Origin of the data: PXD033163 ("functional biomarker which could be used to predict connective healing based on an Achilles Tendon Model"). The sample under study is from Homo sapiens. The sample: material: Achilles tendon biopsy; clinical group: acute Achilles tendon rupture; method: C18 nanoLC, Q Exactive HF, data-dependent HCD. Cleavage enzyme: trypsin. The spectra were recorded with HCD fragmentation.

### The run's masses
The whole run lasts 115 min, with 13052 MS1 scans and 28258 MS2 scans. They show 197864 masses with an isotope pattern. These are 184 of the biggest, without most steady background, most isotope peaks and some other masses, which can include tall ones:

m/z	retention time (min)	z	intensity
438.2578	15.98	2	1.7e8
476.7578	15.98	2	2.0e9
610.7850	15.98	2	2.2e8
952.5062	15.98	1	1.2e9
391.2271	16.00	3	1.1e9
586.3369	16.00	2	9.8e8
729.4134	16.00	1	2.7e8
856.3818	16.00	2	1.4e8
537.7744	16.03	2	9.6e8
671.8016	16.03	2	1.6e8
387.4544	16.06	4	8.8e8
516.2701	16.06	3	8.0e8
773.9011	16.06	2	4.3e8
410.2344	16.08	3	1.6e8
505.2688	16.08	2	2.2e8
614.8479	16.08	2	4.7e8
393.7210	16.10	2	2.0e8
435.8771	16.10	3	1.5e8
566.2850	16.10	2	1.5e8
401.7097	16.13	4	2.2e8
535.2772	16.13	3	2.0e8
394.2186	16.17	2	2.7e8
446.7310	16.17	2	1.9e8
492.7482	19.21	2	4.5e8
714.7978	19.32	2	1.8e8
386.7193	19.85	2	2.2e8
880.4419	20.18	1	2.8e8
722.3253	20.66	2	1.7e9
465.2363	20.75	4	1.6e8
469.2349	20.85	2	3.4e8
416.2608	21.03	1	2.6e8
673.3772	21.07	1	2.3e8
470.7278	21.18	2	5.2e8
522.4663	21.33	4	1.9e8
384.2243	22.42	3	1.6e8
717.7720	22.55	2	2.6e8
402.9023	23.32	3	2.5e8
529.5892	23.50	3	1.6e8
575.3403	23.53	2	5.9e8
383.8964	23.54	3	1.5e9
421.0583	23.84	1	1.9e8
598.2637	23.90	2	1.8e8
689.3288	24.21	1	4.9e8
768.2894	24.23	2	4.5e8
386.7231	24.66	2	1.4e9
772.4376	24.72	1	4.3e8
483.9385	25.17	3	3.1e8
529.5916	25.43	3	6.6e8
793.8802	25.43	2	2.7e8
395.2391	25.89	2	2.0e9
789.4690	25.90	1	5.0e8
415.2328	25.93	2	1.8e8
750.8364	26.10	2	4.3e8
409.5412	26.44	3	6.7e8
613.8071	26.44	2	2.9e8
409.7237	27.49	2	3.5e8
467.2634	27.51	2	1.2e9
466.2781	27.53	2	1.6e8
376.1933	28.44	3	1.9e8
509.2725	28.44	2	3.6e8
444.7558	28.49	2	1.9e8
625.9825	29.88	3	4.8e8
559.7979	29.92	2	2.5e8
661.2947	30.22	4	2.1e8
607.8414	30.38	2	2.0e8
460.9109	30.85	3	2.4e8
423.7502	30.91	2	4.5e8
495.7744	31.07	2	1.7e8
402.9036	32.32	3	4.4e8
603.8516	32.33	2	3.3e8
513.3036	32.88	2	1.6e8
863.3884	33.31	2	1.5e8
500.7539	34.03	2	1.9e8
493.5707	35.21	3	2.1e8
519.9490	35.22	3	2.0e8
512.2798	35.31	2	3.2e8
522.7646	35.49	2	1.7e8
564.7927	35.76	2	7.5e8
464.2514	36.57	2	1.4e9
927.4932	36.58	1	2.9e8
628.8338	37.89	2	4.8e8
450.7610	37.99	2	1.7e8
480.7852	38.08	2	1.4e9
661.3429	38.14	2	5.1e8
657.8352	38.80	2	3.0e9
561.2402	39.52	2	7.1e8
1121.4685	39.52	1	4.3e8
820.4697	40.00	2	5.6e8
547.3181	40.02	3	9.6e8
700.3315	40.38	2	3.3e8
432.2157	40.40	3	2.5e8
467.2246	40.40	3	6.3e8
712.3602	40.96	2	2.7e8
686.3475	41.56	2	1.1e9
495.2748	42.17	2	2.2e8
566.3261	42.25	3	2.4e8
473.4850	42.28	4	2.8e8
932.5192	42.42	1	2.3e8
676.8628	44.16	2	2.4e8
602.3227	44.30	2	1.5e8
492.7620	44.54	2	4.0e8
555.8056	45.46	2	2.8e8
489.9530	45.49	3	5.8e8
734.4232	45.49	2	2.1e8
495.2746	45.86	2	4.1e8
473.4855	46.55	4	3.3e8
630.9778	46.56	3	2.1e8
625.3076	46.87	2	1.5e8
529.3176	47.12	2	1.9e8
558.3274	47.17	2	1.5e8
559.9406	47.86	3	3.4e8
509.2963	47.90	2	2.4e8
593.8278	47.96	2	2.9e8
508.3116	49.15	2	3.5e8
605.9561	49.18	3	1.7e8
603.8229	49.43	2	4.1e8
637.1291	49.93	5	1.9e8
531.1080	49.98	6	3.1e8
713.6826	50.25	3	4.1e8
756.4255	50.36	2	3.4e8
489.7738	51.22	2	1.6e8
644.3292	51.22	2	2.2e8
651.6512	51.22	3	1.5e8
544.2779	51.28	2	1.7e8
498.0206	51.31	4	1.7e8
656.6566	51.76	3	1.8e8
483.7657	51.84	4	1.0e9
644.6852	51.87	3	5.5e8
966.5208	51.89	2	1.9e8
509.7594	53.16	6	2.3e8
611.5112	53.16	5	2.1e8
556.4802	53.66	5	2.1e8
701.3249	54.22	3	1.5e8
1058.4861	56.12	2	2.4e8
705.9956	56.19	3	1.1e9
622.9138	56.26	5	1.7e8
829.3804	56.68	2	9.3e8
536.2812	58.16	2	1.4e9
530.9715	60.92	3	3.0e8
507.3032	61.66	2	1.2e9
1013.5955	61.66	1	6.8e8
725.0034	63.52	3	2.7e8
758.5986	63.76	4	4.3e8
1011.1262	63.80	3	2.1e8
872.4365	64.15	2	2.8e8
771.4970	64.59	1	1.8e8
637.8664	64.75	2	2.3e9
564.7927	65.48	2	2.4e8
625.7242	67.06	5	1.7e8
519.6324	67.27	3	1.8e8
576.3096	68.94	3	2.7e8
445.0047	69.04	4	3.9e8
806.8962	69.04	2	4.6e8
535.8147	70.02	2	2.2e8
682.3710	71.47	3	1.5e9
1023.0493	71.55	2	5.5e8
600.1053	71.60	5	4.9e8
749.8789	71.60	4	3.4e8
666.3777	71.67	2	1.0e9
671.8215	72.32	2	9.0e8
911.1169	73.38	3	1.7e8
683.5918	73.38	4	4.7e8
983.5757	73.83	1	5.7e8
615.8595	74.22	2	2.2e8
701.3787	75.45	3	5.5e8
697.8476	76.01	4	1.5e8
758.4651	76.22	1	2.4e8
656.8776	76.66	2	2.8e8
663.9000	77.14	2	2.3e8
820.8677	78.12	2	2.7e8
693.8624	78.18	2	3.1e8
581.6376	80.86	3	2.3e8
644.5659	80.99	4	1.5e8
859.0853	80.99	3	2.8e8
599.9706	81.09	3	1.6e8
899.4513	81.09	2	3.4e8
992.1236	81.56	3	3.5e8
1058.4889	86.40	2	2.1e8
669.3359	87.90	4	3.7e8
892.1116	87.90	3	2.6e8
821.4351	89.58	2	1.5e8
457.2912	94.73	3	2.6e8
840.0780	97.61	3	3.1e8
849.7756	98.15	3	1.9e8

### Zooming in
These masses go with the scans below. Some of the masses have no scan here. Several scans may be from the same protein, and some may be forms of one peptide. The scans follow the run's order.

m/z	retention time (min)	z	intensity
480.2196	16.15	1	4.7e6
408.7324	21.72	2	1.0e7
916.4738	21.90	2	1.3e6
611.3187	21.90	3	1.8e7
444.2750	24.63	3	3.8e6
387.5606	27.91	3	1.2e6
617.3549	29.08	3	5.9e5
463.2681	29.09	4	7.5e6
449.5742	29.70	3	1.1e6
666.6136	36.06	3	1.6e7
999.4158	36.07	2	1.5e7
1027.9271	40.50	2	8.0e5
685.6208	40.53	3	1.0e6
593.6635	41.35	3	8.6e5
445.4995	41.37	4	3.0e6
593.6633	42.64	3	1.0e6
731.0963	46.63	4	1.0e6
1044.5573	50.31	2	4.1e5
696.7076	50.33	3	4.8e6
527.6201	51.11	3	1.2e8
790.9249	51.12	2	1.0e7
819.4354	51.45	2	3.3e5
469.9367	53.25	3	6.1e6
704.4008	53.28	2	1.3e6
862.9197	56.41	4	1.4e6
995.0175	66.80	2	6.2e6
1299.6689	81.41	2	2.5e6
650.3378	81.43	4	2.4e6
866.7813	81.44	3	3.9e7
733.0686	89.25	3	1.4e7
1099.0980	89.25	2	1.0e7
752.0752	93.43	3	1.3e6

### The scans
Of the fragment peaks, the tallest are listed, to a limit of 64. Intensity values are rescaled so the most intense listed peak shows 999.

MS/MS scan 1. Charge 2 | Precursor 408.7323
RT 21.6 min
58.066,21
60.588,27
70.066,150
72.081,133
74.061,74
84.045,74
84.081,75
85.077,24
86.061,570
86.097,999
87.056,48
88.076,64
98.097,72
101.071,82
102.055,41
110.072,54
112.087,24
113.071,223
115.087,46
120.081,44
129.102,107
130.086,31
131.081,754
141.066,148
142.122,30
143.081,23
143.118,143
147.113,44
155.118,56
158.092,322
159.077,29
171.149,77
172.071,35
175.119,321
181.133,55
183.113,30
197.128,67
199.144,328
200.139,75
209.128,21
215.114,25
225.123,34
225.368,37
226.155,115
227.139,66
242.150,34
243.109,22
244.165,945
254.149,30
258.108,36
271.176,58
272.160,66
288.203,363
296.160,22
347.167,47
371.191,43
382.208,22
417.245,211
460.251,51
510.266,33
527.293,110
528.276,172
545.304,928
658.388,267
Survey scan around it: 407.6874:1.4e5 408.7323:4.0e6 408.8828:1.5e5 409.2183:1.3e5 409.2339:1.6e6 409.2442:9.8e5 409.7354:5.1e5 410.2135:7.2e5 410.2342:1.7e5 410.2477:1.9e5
Peak annotations: -
Candidate: no peptide assigned

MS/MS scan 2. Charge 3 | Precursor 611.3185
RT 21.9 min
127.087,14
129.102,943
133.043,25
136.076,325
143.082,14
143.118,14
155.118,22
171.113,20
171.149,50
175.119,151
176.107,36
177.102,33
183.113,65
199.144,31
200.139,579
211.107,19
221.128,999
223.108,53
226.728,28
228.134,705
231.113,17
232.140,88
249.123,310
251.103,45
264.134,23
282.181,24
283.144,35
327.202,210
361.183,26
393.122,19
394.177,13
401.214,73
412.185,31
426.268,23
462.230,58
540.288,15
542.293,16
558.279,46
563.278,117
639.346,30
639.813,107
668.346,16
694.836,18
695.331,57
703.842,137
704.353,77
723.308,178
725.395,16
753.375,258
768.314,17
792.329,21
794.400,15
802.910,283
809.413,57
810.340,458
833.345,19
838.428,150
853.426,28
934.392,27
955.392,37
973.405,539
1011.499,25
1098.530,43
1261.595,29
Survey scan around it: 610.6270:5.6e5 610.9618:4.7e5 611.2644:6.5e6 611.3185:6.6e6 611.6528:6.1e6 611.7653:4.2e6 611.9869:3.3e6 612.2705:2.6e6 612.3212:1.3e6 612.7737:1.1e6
Peak annotations: a1 (129.102) | immonium Y (136.076) | int(AV-CO) (143.118) | int(AV) (171.113) | int(VV-CO) (171.149) | y1 (175.119) | int(VV) (199.144) | a2 (200.139) | int(YS-CO) (223.108) | b2 (228.134) | int(YS) (251.103) | b3 (327.202) | y3 (401.214) | b4 (426.268) | y4-NH3 (540.288) | y10 2+ (558.279) | y11 2+ (639.813) | y5-NH3 (668.346) | y12-H2O 2+ (694.836) | y12-NH3 2+ (695.331) | y12 2+ (703.842) | y13 2+ (753.375) | y14-NH3 2+ (794.400) | y14 2+ (802.910) | y15 2+ (838.428) | y7-NH3 (853.426) | y9-NH3 (1011.499) | y10-NH3 (1098.530) | y11-NH3 (1261.595)
Candidate: [Carbamidomethyl]-VAVVQYSGTGQQRPER
Est. probability: 85%

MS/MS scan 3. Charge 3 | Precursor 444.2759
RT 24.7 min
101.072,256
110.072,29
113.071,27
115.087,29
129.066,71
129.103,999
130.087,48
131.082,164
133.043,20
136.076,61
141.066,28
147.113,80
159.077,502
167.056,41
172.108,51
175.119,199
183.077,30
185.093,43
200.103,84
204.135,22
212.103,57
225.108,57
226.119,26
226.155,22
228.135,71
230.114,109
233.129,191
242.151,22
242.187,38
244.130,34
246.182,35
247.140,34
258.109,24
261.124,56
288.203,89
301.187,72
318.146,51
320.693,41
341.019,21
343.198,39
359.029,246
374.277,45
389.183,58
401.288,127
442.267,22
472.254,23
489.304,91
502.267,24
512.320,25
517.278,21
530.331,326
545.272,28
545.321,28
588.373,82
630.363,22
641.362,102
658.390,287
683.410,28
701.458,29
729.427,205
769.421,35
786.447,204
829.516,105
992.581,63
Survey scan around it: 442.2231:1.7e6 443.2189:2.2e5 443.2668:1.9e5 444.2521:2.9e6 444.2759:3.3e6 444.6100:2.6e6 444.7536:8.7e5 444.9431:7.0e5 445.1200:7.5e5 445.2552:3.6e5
Peak annotations: y1-H2O (129.103) | y1-NH3 (130.087) | immonium Y (136.076) | y1 (147.113) | b2 (242.187) | y2 (246.182) | y3 (374.277) | y4 (489.304) | y10 2+ (545.321) | y5 (588.373) | b6 (630.363) | y6 (701.458) | y8 (829.516) | y9 (992.581)
Candidate: LKPYGALVDKVK
Est. probability: 90%
Apparently also in the isolation window: TGAQELLR, charge 2, m/z 444.25; its peaks: b2 (159.077) | y1 (175.119) | b3 (230.114) | y2 (288.203) | y3 (401.288) | y4 (530.331) | y5 (658.390) | y6 (729.427) | y7 (786.447)

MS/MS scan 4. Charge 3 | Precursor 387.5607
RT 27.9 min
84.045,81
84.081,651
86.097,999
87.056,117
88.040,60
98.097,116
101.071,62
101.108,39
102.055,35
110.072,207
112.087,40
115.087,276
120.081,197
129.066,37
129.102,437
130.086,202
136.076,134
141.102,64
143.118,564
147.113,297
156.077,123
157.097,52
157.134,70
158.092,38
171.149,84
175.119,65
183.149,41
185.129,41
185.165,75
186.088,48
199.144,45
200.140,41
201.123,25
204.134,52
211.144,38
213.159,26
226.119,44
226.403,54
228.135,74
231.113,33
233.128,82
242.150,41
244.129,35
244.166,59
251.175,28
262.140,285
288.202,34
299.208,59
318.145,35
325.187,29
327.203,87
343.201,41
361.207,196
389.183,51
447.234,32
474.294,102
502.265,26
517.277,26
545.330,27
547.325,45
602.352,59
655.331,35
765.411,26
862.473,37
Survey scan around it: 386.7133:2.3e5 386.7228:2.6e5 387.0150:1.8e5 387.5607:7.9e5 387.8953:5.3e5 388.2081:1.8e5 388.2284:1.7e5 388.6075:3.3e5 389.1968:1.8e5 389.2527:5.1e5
Peak annotations: immonium K-NH3 (84.081) | immonium L/I (86.097) | immonium D (88.040) | int(GA-CO) (101.071) | immonium K (101.108) | int(GA) (129.066) | y1-H2O (129.102) | y1-NH3 (130.086) | immonium Y (136.076) | b2-H2O 2+ (141.102) | a1 (143.118) | y1 (147.113) | int(AL-CO) (157.134) | int(AL) (185.129) | int(LV-CO) (185.165) | int(LV) (213.159) | int(GAL) (242.150) | y2-H2O (244.129) | y2 (262.140) | b2 (299.208) | int(PYG) (318.145) | y3-H2O (343.201) | y3 (361.207) | int(PYGA) (389.183) | y4 (474.294) | int(PYGAL) (502.265) | y5 (545.330) | y6 (602.352) | y7 (765.411) | y8 (862.473)
Candidate: [Carbamidomethyl]-LKPYGALVDK
Est. probability: 55%
Not ruled out: LK[Carbamidomethyl]PYGALVDK (20%)

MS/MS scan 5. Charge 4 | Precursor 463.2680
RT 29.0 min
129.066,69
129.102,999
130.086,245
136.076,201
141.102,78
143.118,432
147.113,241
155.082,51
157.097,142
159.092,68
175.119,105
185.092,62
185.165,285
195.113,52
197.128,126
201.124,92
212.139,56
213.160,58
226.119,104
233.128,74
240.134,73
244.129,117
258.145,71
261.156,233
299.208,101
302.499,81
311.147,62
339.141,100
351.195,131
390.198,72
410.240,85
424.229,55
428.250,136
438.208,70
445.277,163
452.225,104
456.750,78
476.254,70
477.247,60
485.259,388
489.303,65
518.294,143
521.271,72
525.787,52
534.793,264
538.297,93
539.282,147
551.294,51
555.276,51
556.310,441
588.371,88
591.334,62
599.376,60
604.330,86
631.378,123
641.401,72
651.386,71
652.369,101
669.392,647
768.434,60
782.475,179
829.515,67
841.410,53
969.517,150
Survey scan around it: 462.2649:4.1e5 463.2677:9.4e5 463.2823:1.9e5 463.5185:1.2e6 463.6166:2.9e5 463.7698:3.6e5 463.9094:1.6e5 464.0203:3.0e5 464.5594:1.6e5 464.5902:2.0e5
Peak annotations: y1-H2O (129.102) | y1-NH3 (130.086) | b3-H2O 2+ (141.102) | y1 (147.113) | int(VG) (157.097) | int(LV-CO) (185.165) | int(LV) (213.160) | int(KE-H2O) (240.134) | y2-NH3 (244.129) | int(KE) (258.145) | y2 (261.156) | b3 (299.208) | int(GGSH) (339.141) | y3 (390.198) | b4-H2O (410.240) | b4 (428.250) | y8 2+ (456.750) | y9-H2O 2+ (476.254) | y9 2+ (485.259) | y4 (518.294) | y10-H2O 2+ (525.787) | y10 2+ (534.793) | b5-H2O (538.297) | b5-NH3 (539.282) | b5 (556.310) | y11 2+ (591.334) | y5 (631.378) | a6 (641.401) | b6-H2O (651.386) | b6-NH3 (652.369) | b6 (669.392) | y6 (768.434) | b7 (782.475) | y9 (969.517)
Candidate: KGLEQLLVGGSHLKENK
Est. probability: 99%

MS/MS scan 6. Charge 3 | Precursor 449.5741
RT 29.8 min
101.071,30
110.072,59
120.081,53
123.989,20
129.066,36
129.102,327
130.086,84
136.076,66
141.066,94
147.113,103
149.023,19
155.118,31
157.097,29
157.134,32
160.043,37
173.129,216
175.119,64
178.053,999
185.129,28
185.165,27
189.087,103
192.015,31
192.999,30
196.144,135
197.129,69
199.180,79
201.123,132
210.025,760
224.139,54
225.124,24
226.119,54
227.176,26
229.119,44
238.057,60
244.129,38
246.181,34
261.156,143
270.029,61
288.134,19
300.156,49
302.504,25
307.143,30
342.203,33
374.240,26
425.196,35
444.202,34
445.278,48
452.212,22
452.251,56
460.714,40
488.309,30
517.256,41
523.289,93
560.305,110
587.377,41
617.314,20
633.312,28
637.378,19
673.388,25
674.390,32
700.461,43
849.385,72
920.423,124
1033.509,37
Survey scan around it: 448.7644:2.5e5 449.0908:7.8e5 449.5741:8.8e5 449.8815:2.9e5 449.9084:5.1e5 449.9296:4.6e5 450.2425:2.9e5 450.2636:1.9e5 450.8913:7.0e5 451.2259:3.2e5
Peak annotations: immonium H (110.072) | immonium Y (136.076) | a2 (173.129) | y1 (175.119) | b2 (201.123) | y6 2+ (425.196) | y7 2+ (460.714) | y8 2+ (517.256) | y10 2+ (617.314) | y4 (633.312) | y6 (849.385) | y7 (920.423) | y8 (1033.509)
Candidate: LSIIATDH[Carbamidomethyl]TYR
Est. probability: 70%

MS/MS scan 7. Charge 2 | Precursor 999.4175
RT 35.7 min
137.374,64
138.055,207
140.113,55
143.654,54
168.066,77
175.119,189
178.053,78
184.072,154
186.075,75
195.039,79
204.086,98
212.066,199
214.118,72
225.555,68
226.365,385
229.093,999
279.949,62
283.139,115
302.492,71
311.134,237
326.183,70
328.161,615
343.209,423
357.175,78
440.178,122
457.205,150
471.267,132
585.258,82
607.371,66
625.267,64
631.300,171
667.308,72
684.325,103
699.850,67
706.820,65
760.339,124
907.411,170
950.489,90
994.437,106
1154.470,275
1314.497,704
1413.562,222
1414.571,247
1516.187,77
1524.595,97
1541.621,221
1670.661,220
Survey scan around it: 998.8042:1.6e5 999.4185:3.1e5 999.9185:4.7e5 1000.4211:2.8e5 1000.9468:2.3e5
Peak annotations: y1 (175.119) | b2-NH3 (212.066) | int(NV) (214.118) | b2 (229.093) | b3-NH3 (311.134) | y3-NH3 (326.183) | b3 (328.161) | y3 (343.209) | int(VEQ) (357.175) | b4-NH3 (440.178) | b4 (457.205) | y4 (471.267) | b5 (585.258) | y5 (631.300) | b6-NH3 (667.308) | b6 (684.325) | y6 (760.339) | y7 (907.411) | y8 (994.437) | y9 (1154.470) | y10 (1314.497) | y11 (1413.562) | y11 isotope (1414.571) | y12-NH3 (1524.595) | y12 (1541.621) | y13 (1670.661)
Candidate: NNVEQVC[Carbamidomethyl]C[Carbamidomethyl]SFEC[Carbamidomethyl]QPAR
Est. probability: 99%

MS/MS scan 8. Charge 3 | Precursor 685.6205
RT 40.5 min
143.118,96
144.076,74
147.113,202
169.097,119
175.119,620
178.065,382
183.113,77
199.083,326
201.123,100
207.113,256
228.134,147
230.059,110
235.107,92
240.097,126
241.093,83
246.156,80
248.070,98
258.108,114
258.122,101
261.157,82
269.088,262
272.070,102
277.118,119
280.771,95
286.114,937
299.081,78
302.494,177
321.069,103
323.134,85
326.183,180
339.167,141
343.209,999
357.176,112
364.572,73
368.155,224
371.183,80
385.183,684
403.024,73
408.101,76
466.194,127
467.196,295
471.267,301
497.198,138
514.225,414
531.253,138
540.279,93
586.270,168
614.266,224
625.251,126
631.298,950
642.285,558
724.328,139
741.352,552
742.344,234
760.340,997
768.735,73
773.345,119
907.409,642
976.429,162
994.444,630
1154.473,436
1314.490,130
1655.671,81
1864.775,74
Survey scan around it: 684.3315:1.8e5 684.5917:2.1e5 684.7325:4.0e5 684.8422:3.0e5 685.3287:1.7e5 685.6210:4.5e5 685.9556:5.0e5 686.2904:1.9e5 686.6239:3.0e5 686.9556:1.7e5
Relative to scan 7, this peptide measures about 57.02 Da heavier. Recurring here: that scan's y1, y3, y4, y5, y6, y7, y8 and y9. Moved by the same mass: scan 7's b2 to 286.114, b3 to 385.183, b4 to 514.225, b5 to 642.285, b6 to 741.352.
Peak annotations: a1 (144.076) | int(PA) (169.097) | y1 (175.119) | int(SF-CO) (207.113) | int(QV) (228.134) | int(C[Carbamidomethyl]S-H2O) (230.059) | int(SF) (235.107) | int(EQ-H2O) (240.097) | y2 (246.156) | int(C[Carbamidomethyl]S) (248.070) | int(EQ) (258.108) | a2 (258.122) | b2-NH3 (269.088) | int(FE) (277.118) | b2 (286.114) | int(C[Carbamidomethyl]C[Carbamidomethyl]) (321.069) | y3-NH3 (326.183) | int(VEQ-H2O) (339.167) | y3 (343.209) | int(VEQ) (357.176) | b3-NH3 (368.155) | b3 (385.183) | int(C[Carbamidomethyl]C[Carbamidomethyl]S) (408.101) | y4 (471.267) | b4-NH3 (497.198) | b4 (514.225) | y5-NH3 (614.266) | y5 (631.298) | b5 (642.285) | b6-NH3 (724.328) | b6 (741.352) | y6 (760.340) | y7 (907.409) | y8-H2O (976.429) | y8 (994.444) | y9 (1154.473)
Candidate: [Carbamidomethyl]-NNVEQVC[Carbamidomethyl]C[Carbamidomethyl]SFEC[Carbamidomethyl]QPAR
Est. probability: 60%

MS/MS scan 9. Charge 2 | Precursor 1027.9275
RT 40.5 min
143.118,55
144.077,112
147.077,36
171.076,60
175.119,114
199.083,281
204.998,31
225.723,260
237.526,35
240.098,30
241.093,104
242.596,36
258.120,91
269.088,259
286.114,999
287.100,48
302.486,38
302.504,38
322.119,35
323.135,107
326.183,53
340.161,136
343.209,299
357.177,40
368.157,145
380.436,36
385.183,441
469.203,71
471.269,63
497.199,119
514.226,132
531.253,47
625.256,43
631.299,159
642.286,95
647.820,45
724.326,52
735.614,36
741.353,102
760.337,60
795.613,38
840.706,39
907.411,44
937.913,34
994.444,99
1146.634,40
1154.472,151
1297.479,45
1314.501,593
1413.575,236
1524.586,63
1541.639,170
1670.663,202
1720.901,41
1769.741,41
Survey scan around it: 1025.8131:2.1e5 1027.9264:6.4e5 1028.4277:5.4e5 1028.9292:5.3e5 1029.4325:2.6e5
Peak annotations: a1 (144.077) | y1 (175.119) | a2 (258.120) | b2-NH3 (269.088) | b2 (286.114) | y3-NH3 (326.183) | y3 (343.209) | int(VEQ) (357.177) | b3-NH3 (368.157) | b3 (385.183) | y4 (471.269) | b4-NH3 (497.199) | b4 (514.226) | b5-NH3 (625.256) | y5 (631.299) | b5 (642.286) | b6-NH3 (724.326) | b6 (741.353) | y6 (760.337) | y7 (907.411) | y8 (994.444) | y9 (1154.472) | y10-NH3 (1297.479) | y10 (1314.501) | y11 (1413.575) | y12 (1541.639) | y13 (1670.663) | y14 (1769.741)
Candidate: [Carbamidomethyl]-NNVEQVC[Carbamidomethyl]C[Carbamidomethyl]SFEC[Carbamidomethyl]QPAR
Est. probability: 35%

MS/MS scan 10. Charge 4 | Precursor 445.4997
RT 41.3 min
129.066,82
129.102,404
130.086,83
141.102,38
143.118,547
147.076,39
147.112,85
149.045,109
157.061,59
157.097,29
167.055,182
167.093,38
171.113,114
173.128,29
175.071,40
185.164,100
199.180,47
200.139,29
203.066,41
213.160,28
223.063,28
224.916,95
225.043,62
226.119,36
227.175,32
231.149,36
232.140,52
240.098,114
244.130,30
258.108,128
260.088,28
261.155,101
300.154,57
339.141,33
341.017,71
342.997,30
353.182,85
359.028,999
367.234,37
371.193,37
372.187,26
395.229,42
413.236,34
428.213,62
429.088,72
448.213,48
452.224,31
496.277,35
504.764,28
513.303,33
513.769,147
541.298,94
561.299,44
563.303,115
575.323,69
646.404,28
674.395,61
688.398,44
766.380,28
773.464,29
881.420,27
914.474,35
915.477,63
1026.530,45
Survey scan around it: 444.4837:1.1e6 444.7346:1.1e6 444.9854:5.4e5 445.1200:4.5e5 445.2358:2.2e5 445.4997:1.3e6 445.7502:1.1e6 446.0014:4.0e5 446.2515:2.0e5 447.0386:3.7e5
Peak annotations: y1-H2O (129.102) | y1-NH3 (130.086) | a2 (143.118) | y1 (147.112) | b2 (171.113) | y2-NH3 (244.130) | y2 (261.155) | b3 (300.154) | int(GGSH) (339.141) | int(LEQ-H2O) (353.182) | int(LEQ) (371.193) | y3-H2O (372.187) | y6 2+ (413.236) | b4 (428.213) | y9-H2O 2+ (504.764) | a5 (513.303) | y9 2+ (513.769) | b5 (541.298) | y10 2+ (563.303) | y5 (688.398) | y9 (1026.530)
Candidate: GLEQLLVGGSHLK[Carbamidomethyl]ENK
Est. probability: 70%

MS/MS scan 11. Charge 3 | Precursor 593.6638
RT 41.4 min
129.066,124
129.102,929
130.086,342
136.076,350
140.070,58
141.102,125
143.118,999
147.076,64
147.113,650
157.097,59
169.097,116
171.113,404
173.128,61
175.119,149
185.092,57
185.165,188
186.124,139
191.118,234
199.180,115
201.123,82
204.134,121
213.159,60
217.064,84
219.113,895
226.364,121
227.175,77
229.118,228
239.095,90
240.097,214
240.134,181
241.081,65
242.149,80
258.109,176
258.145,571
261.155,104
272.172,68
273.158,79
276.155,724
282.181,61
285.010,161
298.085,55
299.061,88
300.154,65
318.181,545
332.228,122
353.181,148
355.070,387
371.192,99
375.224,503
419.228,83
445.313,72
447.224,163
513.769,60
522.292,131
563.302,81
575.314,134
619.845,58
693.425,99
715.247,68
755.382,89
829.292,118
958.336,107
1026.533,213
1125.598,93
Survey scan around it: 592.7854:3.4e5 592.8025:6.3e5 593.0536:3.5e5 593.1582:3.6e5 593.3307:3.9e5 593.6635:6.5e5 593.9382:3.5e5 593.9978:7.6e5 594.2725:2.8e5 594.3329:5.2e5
Compared with scan 5, this peptide measures about 71.07 Da lighter. The peaks in common include that scan's y1 and y2. Shifted by that mass: that scan's y4 to 447.224 (y3 here).
Peak annotations: y1-H2O (129.102) | y1-NH3 (130.086) | a2 (143.118) | y1 (147.113) | b2 (171.113) | y2 (261.155) | b3 (300.154) | int(LEQ-H2O) (353.181) | int(LEQ) (371.192) | y3 (447.224) | y9 2+ (513.769) | y10 2+ (563.302) | y4 (575.314) | y11 2+ (619.845) | y9 (1026.533) | y10 (1125.598)
Candidate: GLEQLLVGGSHLKE[Carbamidomethyl]NK
Est. probability: 65%
Not ruled out: GLEQLLVGGSHLK[Carbamidomethyl]ENK (10%)

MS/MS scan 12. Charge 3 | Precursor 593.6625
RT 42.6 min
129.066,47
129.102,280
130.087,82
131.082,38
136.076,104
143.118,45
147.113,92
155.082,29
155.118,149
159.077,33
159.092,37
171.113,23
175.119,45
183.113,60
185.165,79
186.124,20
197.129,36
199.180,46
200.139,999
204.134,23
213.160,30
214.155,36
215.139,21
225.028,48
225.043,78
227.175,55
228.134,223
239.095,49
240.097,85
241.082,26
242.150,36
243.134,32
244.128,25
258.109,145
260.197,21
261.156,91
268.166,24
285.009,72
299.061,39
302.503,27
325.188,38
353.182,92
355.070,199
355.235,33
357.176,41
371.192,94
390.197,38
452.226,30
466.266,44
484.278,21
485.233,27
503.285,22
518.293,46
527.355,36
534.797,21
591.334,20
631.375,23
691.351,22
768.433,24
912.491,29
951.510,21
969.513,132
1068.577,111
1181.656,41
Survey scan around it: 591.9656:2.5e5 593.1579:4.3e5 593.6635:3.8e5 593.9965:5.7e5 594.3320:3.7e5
Against scan 5, this peptide measures about 71.08 Da lighter. Shared peaks include that scan's y2, y3, y4, y5, y6, y9, y10 2+ and y11 2+. Shifted by that mass: scan 5's b3 to 228.134 (b2 here), b4 to 357.176 (b3 here), b5 to 485.233 (b4 here).
Peak annotations: y1-H2O (129.102) | y1-NH3 (130.087) | y2 2+ (131.082) | y1 (147.113) | int(LV-CO) (185.165) | int(LL-CO) (199.180) | a2 (200.139) | int(LV) (213.160) | int(QL-CO) (214.155) | int(LE-CO) (215.139) | int(LL) (227.175) | b2 (228.134) | int(EQ-H2O) (240.097) | int(QL) (242.150) | int(LE) (243.134) | y2-NH3 (244.128) | int(EQ) (258.109) | y2 (261.156) | int(LEQ-H2O) (353.182) | int(QLL) (355.235) | b3 (357.176) | int(LEQ) (371.192) | y3 (390.197) | int(LEQL) (484.278) | b4 (485.233) | y4 (518.293) | y10 2+ (534.797) | y11 2+ (591.334) | y5 (631.375) | y6 (768.433) | y8 (912.491) | y9-H2O (951.510) | y9 (969.513) | y10 (1068.577) | y11 (1181.656)
Candidate: [Carbamidomethyl]-GLEQLLVGGSHLKENK
Est. probability: 70%

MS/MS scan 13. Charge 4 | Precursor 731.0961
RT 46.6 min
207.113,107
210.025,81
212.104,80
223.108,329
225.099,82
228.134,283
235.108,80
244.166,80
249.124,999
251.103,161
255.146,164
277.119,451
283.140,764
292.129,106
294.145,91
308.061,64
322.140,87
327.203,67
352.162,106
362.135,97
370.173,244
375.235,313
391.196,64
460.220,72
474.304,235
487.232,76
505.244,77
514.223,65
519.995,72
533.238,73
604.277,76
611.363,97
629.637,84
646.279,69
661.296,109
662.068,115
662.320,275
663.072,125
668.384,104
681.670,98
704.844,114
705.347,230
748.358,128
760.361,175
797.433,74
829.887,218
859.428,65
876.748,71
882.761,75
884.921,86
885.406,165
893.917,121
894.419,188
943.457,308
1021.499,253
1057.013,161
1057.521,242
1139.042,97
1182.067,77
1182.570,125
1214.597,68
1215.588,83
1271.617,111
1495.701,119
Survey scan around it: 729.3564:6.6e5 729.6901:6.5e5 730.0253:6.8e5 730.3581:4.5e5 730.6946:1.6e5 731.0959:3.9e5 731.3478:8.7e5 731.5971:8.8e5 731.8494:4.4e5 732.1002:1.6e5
Peak annotations: int(YA-CO) (207.113) | int(SY-CO) (223.108) | int(SH) (225.099) | int(VQ) (228.134) | int(YA) (235.108) | a2 (249.124) | int(SY) (251.103) | b2 (277.119) | int(PGQ) (283.140) | int(QY) (292.129) | int(SYA) (322.140) | int(VVQ) (327.203) | int(PGQS) (370.173) | y3 (375.235) | int(VQY) (391.196) | y4 (474.304) | int(PGQSY) (533.238) | int(PGQSYA) (604.277) | b6 (646.279) | y23 4+ (662.068) | y16 3+ (662.320) | y5 (668.384) | y11 2+ (704.844) | y12 2+ (748.358) | y6 (797.433) | y13 2+ (829.887) | y14-H2O 2+ (884.921) | y14-NH3 2+ (885.406) | y14 2+ (893.917) | y14 2+ isotope (894.419) | y15 2+ (943.457) | y17 2+ (1021.499) | y18 2+ (1057.013) | y18 2+ isotope (1057.521) | y20 2+ (1182.067) | y20 2+ isotope (1182.570) | y10 (1271.617) | y12 (1495.701)
Candidate: FEPGQSYAGVVQYSHSQMQEH[Carbamidomethyl]VSLR
Est. probability: 55%
Not ruled out: FEPGQSYAGVVQYSHSQMQE[Carbamidomethyl]HVSLR (15%)

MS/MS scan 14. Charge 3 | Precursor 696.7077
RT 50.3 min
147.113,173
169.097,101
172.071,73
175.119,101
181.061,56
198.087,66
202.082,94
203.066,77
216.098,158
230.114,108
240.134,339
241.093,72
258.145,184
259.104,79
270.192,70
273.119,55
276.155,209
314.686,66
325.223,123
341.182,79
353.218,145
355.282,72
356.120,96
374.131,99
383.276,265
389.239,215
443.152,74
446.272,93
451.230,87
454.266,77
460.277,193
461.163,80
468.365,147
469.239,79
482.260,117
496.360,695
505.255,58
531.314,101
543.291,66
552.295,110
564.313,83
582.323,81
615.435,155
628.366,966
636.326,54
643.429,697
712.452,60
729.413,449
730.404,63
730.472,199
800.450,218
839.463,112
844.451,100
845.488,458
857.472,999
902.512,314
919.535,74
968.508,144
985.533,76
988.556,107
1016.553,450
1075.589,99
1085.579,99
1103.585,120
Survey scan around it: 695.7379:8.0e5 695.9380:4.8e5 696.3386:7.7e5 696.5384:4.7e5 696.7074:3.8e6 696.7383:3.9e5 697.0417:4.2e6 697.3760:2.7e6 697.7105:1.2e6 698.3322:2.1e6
Peak annotations: y1 (147.113) | int(PA) (169.097) | int(GN) (172.071) | int(SQ-H2O) (198.087) | int(NS) (202.082) | int(SD) (203.066) | int(SQ) (216.098) | int(GAT) (230.114) | int(PAA) (240.134) | int(GNS-H2O) (241.093) | y2-H2O (258.145) | int(GNS) (259.104) | b2 (270.192) | int(SQG) (273.119) | y2 (276.155) | y6 2+ (314.686) | int(ATPA) (341.182) | int(PAAI) (353.218) | a3 (355.282) | int(SDGN) (374.131) | b3 (383.276) | y3 (389.239) | y4 (460.277) | a4 (468.365) | int(PAAIE) (482.260) | b4 (496.360) | y5 (531.314) | b10-H2O 2+ (543.291) | b10 2+ (552.295) | a5 (615.435) | y6 (628.366) | b12-NH3 2+ (636.326) | b5 (643.429) | b6-H2O (712.452) | y7 (729.413) | y8 (800.450) | y9-H2O (839.463) | b7 (845.488) | y9 (857.472) | b8 (902.512) | y10-NH3 (968.508) | y10 (985.533) | a9 (988.556) | b9 (1016.553) | a10 (1075.589) | b10-H2O (1085.579) | b10 (1103.585)
Candidate: RLLLFSDGNSQGATPAAIEK
Est. probability: 99%

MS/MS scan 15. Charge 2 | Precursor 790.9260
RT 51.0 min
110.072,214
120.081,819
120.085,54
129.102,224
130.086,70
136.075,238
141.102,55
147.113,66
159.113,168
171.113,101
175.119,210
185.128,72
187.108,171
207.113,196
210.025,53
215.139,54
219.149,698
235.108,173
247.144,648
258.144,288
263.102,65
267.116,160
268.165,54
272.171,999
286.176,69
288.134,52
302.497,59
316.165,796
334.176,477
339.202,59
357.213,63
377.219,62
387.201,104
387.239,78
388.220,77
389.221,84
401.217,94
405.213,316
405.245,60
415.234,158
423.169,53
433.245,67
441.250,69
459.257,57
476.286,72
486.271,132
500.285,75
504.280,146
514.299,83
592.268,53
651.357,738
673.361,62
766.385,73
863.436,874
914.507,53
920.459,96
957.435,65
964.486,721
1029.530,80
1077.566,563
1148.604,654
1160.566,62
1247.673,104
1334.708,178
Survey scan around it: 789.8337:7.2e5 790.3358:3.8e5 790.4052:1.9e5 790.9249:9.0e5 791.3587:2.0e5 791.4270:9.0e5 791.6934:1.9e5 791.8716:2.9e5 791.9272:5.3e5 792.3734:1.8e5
Peak annotations: immonium H (110.072) | immonium F (120.081) | int(SV-CO) (159.113) | int(VA) (171.113) | y1 (175.119) | int(AI) (185.128) | int(SV) (187.108) | int(FS-CO) (207.113) | int(IT) (215.139) | a2 (219.149) | int(FS) (235.108) | b2 (247.144) | int(SVA) (258.144) | int(AIT-H2O) (268.165) | y2 (272.171) | int(AIT) (286.176) | b3-H2O (316.165) | b3 (334.176) | y3 (401.217) | int(FSVA) (405.213) | b4-H2O (415.234) | b4 (433.245) | a5 (476.286) | b5-H2O (486.271) | b5 (504.280) | y4 (514.299) | int(PDHLE) (592.268) | y5 (651.357) | y6 (766.385) | y7 (863.436) | y8 (964.486) | y9 (1077.566) | y10 (1148.604) | y11 (1247.673) | y12 (1334.708)
Candidate: VFSVAITPDHLEPR
Est. probability: 99%

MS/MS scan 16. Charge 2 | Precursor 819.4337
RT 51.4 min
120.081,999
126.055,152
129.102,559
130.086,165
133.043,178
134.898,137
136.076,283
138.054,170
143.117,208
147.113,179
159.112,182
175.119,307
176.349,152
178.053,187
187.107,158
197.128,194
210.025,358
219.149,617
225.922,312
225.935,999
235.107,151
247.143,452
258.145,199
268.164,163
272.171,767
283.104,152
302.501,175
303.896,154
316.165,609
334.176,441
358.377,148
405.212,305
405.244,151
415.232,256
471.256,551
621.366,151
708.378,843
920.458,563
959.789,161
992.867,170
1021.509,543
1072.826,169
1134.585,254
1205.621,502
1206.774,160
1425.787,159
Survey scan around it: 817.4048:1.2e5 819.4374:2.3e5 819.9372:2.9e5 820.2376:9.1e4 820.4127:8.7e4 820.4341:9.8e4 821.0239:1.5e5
Relative to scan 15, this peptide measures about 57.02 Da heavier. Shared peaks include that scan's b2, b3, y1 and y2. Shifted by that mass: scan 15's y5 to 708.378, y7 to 920.458, y8 to 1021.509, y9 to 1134.585, y10 to 1205.621.
Peak annotations: immonium F (120.081) | int(SV-CO) (159.112) | y1 (175.119) | int(SV) (187.107) | a2 (219.149) | int(FS) (235.107) | b2 (247.143) | int(SVA) (258.145) | y2 (272.171) | b3-H2O (316.165) | b3 (334.176) | int(FSVA) (405.212) | b4-H2O (415.232) | y5 (708.378) | y7 (920.458) | y8 (1021.509) | y9 (1134.585) | y10 (1205.621)
Candidate: VFSVAITPDH[Carbamidomethyl]LEPR
Est. probability: 55%
Not ruled out: VFSVAITPDHLE[Carbamidomethyl]PR (15%)

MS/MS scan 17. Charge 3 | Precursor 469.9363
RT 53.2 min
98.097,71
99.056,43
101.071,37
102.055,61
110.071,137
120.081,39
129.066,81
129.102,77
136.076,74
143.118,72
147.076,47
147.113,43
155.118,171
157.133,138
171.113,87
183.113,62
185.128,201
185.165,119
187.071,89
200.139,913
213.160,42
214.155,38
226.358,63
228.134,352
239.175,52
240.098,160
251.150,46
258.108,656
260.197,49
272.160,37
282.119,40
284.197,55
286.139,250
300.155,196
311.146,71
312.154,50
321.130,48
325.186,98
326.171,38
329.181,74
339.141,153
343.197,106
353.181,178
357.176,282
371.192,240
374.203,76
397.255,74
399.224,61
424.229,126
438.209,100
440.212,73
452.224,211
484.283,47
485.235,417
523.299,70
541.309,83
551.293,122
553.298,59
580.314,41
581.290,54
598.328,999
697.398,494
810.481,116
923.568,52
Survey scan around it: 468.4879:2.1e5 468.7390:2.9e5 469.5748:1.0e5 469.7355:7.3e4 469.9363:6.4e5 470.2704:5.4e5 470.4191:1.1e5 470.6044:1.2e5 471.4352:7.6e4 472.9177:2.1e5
Peak annotations: immonium Q (101.071) | immonium E (102.055) | immonium H (110.071) | y1-H2O (129.102) | y1 (147.113) | int(LV-CO) (185.165) | a2 (200.139) | int(LV) (213.160) | b2 (228.134) | int(EQ-H2O) (240.098) | int(HL) (251.150) | int(EQ) (258.108) | y2 (260.197) | int(GSH) (282.119) | a3 (329.181) | int(GGSH) (339.141) | int(LEQ-H2O) (353.181) | b3 (357.176) | int(LEQ) (371.192) | y3 (397.255) | y4 (484.283) | b4 (485.235) | y5-H2O (523.299) | y5 (541.309) | b5-NH3 (581.290) | y7 (697.398) | y9 (923.568)
Candidate: [Carbamidomethyl]-GLEQLLVGGSHLK
Est. probability: 70%

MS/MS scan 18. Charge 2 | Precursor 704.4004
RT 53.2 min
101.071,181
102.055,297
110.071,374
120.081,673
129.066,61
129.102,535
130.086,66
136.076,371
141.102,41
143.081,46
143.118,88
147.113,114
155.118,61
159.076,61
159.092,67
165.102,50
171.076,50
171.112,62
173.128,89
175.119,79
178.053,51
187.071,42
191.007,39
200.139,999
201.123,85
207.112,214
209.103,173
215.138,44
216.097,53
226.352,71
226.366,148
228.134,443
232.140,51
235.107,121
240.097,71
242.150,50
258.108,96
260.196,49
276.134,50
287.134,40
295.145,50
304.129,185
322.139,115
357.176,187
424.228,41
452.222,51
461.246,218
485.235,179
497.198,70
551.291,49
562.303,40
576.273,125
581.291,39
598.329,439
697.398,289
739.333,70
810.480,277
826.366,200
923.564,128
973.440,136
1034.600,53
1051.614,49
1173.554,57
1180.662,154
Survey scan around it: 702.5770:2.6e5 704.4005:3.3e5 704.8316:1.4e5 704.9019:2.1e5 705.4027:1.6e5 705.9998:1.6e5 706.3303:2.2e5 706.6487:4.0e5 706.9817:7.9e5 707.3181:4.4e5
Peak annotations: immonium Q (101.071) | immonium E (102.055) | immonium H (110.071) | y1-H2O (129.102) | y1-NH3 (130.086) | y1 (147.113) | a2 (200.139) | b2 (228.134) | int(EQ-H2O) (240.097) | int(QL) (242.150) | int(EQ) (258.108) | y2 (260.196) | b3 (357.176) | b4 (485.235) | b5-NH3 (581.291) | y7 (697.398) | y9 (923.564) | y10-NH3 (1034.600) | y10 (1051.614) | y11 (1180.662)
Candidate: [Carbamidomethyl]-GLEQLLVGGSHLK
Est. probability: 60%

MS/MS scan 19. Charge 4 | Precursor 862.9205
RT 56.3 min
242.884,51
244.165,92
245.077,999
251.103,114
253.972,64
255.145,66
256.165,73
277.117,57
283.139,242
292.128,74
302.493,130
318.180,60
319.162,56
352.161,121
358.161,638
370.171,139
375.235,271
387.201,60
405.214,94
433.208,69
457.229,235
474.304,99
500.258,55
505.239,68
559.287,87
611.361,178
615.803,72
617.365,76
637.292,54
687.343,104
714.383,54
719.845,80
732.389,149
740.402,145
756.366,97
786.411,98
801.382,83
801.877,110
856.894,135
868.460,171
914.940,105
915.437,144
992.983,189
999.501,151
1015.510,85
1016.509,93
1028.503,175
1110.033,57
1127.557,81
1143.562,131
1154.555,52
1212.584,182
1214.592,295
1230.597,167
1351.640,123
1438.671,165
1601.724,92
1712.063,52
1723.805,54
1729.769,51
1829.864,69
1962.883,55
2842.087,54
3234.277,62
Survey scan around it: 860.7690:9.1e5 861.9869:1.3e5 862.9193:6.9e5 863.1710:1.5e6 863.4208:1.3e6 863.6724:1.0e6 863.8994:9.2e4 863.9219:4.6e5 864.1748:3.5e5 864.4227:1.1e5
Peak annotations: b2 (245.077) | int(SY) (251.103) | int(GVV) (256.165) | int(FE) (277.117) | int(PGQ) (283.139) | int(QY) (292.128) | b3 (358.161) | int(PGQS) (370.171) | y3 (375.235) | int(KFE-H2O) (387.201) | int(KFE) (405.214) | b4 (457.229) | y4 (474.304) | y8 2+ (500.258) | y5 (611.361) | b11 2+ (615.803) | b6-H2O (714.383) | y12 2+ (719.845) | b6 (732.389) | y6 (740.402) | y13 2+ (801.382) | y13 2+ isotope (801.877) | y14-NH3 2+ (856.894) | y7 (868.460) | y15 2+ (914.940) | y15 2+ isotope (915.437) | y17 2+ (992.983) | y8 (999.501) | b9 (1015.510) | b9 isotope (1016.509) | y18 2+ (1028.503) | y19 2+ (1110.033) | y9 (1127.557) | b10 (1143.562) | b11-H2O (1212.584) | y10 (1214.592) | b11 (1230.597) | y11 (1351.640) | y12 (1438.671)
Candidate: DELVKFEPGQSYAGVVQYSHSQMQEHVSLR
Est. probability: 99%

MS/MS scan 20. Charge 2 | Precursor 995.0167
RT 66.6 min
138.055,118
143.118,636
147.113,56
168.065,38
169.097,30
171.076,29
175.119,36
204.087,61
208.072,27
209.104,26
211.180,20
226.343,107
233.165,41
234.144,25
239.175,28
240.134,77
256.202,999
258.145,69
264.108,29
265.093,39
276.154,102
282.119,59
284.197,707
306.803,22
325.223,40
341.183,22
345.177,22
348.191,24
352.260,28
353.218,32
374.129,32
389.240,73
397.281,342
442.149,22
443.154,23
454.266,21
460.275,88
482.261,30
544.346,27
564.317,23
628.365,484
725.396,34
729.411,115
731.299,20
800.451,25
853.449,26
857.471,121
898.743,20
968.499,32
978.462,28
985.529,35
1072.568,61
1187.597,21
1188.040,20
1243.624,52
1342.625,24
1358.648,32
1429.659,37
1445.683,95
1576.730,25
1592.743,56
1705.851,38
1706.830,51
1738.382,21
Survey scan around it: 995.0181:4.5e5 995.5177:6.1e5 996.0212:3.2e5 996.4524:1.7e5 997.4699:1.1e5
Relative to scan 14, the neutral mass is about 99.08 Da lighter. The peaks in common include scan 14's y2, y3, y4, y6, y7, y8, y9 and y10. Moved by the same mass: that scan's b3 to 284.197 (b2 here), b4 to 397.281 (b3 here), b5 to 544.346 (b4 here).
Peak annotations: a1 (143.118) | y1 (147.113) | int(PA) (169.097) | int(PAA) (240.134) | a2 (256.202) | y2-H2O (258.145) | y2 (276.154) | b2 (284.197) | int(ATPA) (341.183) | int(LFS) (348.191) | int(PAAI) (353.218) | int(SDGN) (374.129) | y3 (389.240) | b3 (397.281) | y4 (460.275) | int(PAAIE) (482.261) | b4 (544.346) | y6 (628.365) | y7 (729.411) | y8 (800.451) | y9 (857.471) | y10-NH3 (968.499) | y10 (985.529) | y11 (1072.568) | y13 (1243.624) | y14 (1358.648) | y15 (1445.683) | y16 (1592.743) | y17 (1705.851)
Candidate: [Carbamidomethyl]-LLLFSDGNSQGATPAAIEK
Est. probability: 70%

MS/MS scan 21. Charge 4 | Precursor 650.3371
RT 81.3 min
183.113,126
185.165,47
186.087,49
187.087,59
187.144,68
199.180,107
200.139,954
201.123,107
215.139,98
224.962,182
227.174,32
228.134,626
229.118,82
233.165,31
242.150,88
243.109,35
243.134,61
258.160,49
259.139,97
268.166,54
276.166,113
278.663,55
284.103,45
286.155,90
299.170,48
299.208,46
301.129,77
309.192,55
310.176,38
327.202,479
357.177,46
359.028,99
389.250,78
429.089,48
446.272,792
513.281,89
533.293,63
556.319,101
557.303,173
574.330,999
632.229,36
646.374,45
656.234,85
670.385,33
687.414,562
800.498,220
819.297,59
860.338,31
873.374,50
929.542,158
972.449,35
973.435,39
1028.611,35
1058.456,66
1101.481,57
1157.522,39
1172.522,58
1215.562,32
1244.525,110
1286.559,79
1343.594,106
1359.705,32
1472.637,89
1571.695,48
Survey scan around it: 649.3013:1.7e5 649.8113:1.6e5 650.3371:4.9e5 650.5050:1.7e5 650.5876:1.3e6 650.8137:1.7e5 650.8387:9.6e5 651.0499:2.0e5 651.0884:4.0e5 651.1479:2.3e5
Peak annotations: int(NA) (186.087) | int(LT-CO) (187.144) | int(II-CO) (199.180) | a2 (200.139) | int(EV-CO) (201.123) | int(LT) (215.139) | int(II) (227.174) | b2 (228.134) | int(EV) (229.118) | int(IQ) (242.150) | int(NAG) (243.109) | int(EI) (243.134) | int(VW-CO) (258.160) | y2-NH3 (259.139) | y2 (276.166) | y5-H2O 2+ (278.663) | int(VW) (286.155) | int(IQG) (299.170) | a3 (299.208) | int(WN) (301.129) | b3-H2O (309.192) | b3-NH3 (310.176) | b3 (327.202) | y3 (389.250) | y4 (446.272) | b4 (513.281) | y5-H2O (556.319) | y5-NH3 (557.303) | y5 (574.330) | y6-NH3 (670.385) | y6 (687.414) | y7 (800.498) | y8 (929.542) | y9 (1028.611) | y12 (1359.705)
Candidate: NLVWNAGALHYSDEVEIIQGLTR
Est. probability: 99%

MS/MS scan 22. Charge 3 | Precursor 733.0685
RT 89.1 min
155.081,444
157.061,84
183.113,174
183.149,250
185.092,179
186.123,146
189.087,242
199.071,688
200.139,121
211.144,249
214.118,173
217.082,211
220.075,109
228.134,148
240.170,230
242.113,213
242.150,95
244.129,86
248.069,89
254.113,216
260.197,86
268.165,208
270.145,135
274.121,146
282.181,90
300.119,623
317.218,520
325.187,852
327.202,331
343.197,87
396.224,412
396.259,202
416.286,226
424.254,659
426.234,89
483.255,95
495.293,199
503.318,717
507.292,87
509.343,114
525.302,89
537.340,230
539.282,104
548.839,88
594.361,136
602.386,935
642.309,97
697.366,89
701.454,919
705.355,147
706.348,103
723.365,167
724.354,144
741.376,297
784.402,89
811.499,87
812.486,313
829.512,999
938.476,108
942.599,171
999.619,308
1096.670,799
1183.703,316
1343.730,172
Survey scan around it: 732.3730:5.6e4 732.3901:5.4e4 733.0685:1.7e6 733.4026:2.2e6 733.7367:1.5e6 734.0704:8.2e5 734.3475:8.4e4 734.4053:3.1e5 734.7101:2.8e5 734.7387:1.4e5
Peak annotations: int(PG) (155.081) | int(PL-CO) (183.149) | int(SP) (185.092) | int(NV-CO) (186.123) | a2 (189.087) | b2-H2O (199.071) | int(LN-CO) (200.139) | int(PL) (211.144) | int(NV) (214.118) | b2 (217.082) | int(C[Carbamidomethyl]S-CO) (220.075) | int(LN) (228.134) | int(SPG) (242.113) | int(IQ) (242.150) | int(SVG) (244.129) | int(C[Carbamidomethyl]S) (248.069) | y2 (260.197) | int(PGI) (268.165) | int(LC[Carbamidomethyl]) (274.121) | b3-H2O (300.119) | y3 (317.218) | int(PLN) (325.187) | int(LNV) (327.202) | int(VSVG) (343.197) | int(PGIQ) (396.224) | y4 (416.286) | int(PLNV) (424.254) | int(TPLN) (426.234) | int(PGIQV) (495.293) | y5 (503.318) | int(PLNVL) (537.340) | y11 2+ (548.839) | int(PGIQVV) (594.361) | y6 (602.386) | b6 (642.309) | int(PLNVLC[Carbamidomethyl]) (697.366) | y7 (701.454) | b7-H2O (723.365) | b7-NH3 (724.354) | b7 (741.376) | y8-H2O (811.499) | y8-NH3 (812.486) | y8 (829.512) | y9 (942.599) | y10 (999.619) | y11 (1096.670) | y12 (1183.703) | y13 (1343.730)
Candidate: DTTPLNVLC[Carbamidomethyl]SPGIQVVSVGIK
Est. probability: 99%

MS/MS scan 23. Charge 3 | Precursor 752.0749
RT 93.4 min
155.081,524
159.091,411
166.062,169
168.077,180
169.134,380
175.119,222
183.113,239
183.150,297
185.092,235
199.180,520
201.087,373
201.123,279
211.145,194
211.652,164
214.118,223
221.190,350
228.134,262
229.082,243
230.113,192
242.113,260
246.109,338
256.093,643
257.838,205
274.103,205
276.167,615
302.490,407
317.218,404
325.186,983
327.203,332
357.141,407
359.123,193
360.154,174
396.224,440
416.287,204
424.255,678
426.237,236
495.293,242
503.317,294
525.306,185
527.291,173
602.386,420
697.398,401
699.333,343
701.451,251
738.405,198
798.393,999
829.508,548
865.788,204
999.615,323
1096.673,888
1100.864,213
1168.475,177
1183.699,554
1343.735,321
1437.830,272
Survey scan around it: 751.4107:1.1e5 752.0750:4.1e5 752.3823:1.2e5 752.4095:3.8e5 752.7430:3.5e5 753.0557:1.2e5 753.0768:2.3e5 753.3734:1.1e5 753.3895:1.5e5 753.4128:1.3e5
Compared with scan 22, the neutral mass is about 57.02 Da heavier. Shared peaks include scan 22's y5, y6, y7, y8, y10, y11, y12 and y13. Moved by the same mass: scan 22's b2 to 274.103, b6 to 699.333, b7 to 798.393.
Peak annotations: int(SPG) (242.113) | a2 (246.109) | b2-H2O (256.093) | b2 (274.103) | y3 (317.218) | int(PLN) (325.186) | int(LNV) (327.203) | b3-H2O (357.141) | int(PGIQ) (396.224) | y4 (416.287) | int(PLNV) (424.255) | int(TPLN) (426.237) | int(PGIQV) (495.293) | y5 (503.317) | y6 (602.386) | b6 (699.333) | y7 (701.451) | b7 (798.393) | y8 (829.508) | y10 (999.615) | y11 (1096.673) | y12 (1183.699) | y13 (1343.735)
Candidate: [Carbamidomethyl]-DTTPLNVLC[Carbamidomethyl]SPGIQVVSVGIK
Est. probability: 65%
Not ruled out: D[Carbamidomethyl]TTPLNVLC[Carbamidomethyl]SPGIQVVSVGIK (10%)

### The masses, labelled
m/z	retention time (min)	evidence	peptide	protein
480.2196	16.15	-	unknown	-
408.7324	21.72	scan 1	unknown	-
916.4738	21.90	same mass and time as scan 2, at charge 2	[Carbamidomethyl]-VAVVQYSGTGQQRPER	COL6A1
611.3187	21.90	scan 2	[Carbamidomethyl]-VAVVQYSGTGQQRPER	COL6A1
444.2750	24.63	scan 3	LKPYGALVDKVK	COL6A1
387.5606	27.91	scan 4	[Carbamidomethyl]-LKPYGALVDK (uncertain)	COL6A1, if the peptide is right
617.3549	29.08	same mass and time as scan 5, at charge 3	KGLEQLLVGGSHLKENK	COL6A1
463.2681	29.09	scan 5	KGLEQLLVGGSHLKENK	COL6A1
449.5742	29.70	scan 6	LSIIATDH[Carbamidomethyl]TYR (uncertain)	COL6A1, if the peptide is right
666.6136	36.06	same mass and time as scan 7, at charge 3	NNVEQVC[Carbamidomethyl]C[Carbamidomethyl]SFEC[Carbamidomethyl]QPAR	COL6A1
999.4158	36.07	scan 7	NNVEQVC[Carbamidomethyl]C[Carbamidomethyl]SFEC[Carbamidomethyl]QPAR	COL6A1
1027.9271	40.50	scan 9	[Carbamidomethyl]-NNVEQVC[Carbamidomethyl]C[Carbamidomethyl]SFEC[Carbamidomethyl]QPAR (only a guess)	COL6A1, if the peptide is right
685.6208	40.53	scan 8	[Carbamidomethyl]-NNVEQVC[Carbamidomethyl]C[Carbamidomethyl]SFEC[Carbamidomethyl]QPAR (uncertain)	COL6A1, if the peptide is right
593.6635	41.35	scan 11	GLEQLLVGGSHLKE[Carbamidomethyl]NK (uncertain)	COL6A1, if the peptide is right
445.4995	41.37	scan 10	GLEQLLVGGSHLK[Carbamidomethyl]ENK (uncertain)	COL6A1, if the peptide is right
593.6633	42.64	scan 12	[Carbamidomethyl]-GLEQLLVGGSHLKENK (uncertain)	COL6A1, if the peptide is right
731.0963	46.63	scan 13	FEPGQSYAGVVQYSHSQMQEH[Carbamidomethyl]VSLR (uncertain)	COL6A1, if the peptide is right
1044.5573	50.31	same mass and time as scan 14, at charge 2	RLLLFSDGNSQGATPAAIEK	COL6A1
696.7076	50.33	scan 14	RLLLFSDGNSQGATPAAIEK	COL6A1
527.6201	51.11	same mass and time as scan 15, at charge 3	VFSVAITPDHLEPR	COL6A1
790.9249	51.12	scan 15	VFSVAITPDHLEPR	COL6A1
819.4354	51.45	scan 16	VFSVAITPDH[Carbamidomethyl]LEPR (uncertain)	COL6A1, if the peptide is right
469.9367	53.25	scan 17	[Carbamidomethyl]-GLEQLLVGGSHLK (uncertain)	COL6A1, if the peptide is right
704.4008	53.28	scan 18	[Carbamidomethyl]-GLEQLLVGGSHLK (uncertain)	COL6A1, if the peptide is right
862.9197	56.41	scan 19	DELVKFEPGQSYAGVVQYSHSQMQEHVSLR	COL6A1
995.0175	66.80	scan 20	[Carbamidomethyl]-LLLFSDGNSQGATPAAIEK (uncertain)	COL6A1, if the peptide is right
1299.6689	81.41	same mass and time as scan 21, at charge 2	NLVWNAGALHYSDEVEIIQGLTR	COL6A1
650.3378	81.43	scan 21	NLVWNAGALHYSDEVEIIQGLTR	COL6A1
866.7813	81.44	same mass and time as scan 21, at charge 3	NLVWNAGALHYSDEVEIIQGLTR	COL6A1
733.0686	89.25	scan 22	DTTPLNVLC[Carbamidomethyl]SPGIQVVSVGIK	COL6A1
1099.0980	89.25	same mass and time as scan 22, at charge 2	DTTPLNVLC[Carbamidomethyl]SPGIQVVSVGIK	COL6A1
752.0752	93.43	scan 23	[Carbamidomethyl]-DTTPLNVLC[Carbamidomethyl]SPGIQVVSVGIK (uncertain)	COL6A1, if the peptide is right

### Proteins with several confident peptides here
- Scans 2, 3, 5, 7, 14, 15, 19, 21 and 22: 9 peptides of Collagen alpha-1(VI) chain (COL6A1, P12109). These scans cover residues 52-63, 83-105, 135-151, 186-199, 241-256, 648-677, 737-757, 873-888 and 938-957 of its 1028 residues. Scans 4, 6, 8, 9, 10, 11, 12, 13, 16, 17, 18, 20 and 23 may belong here too.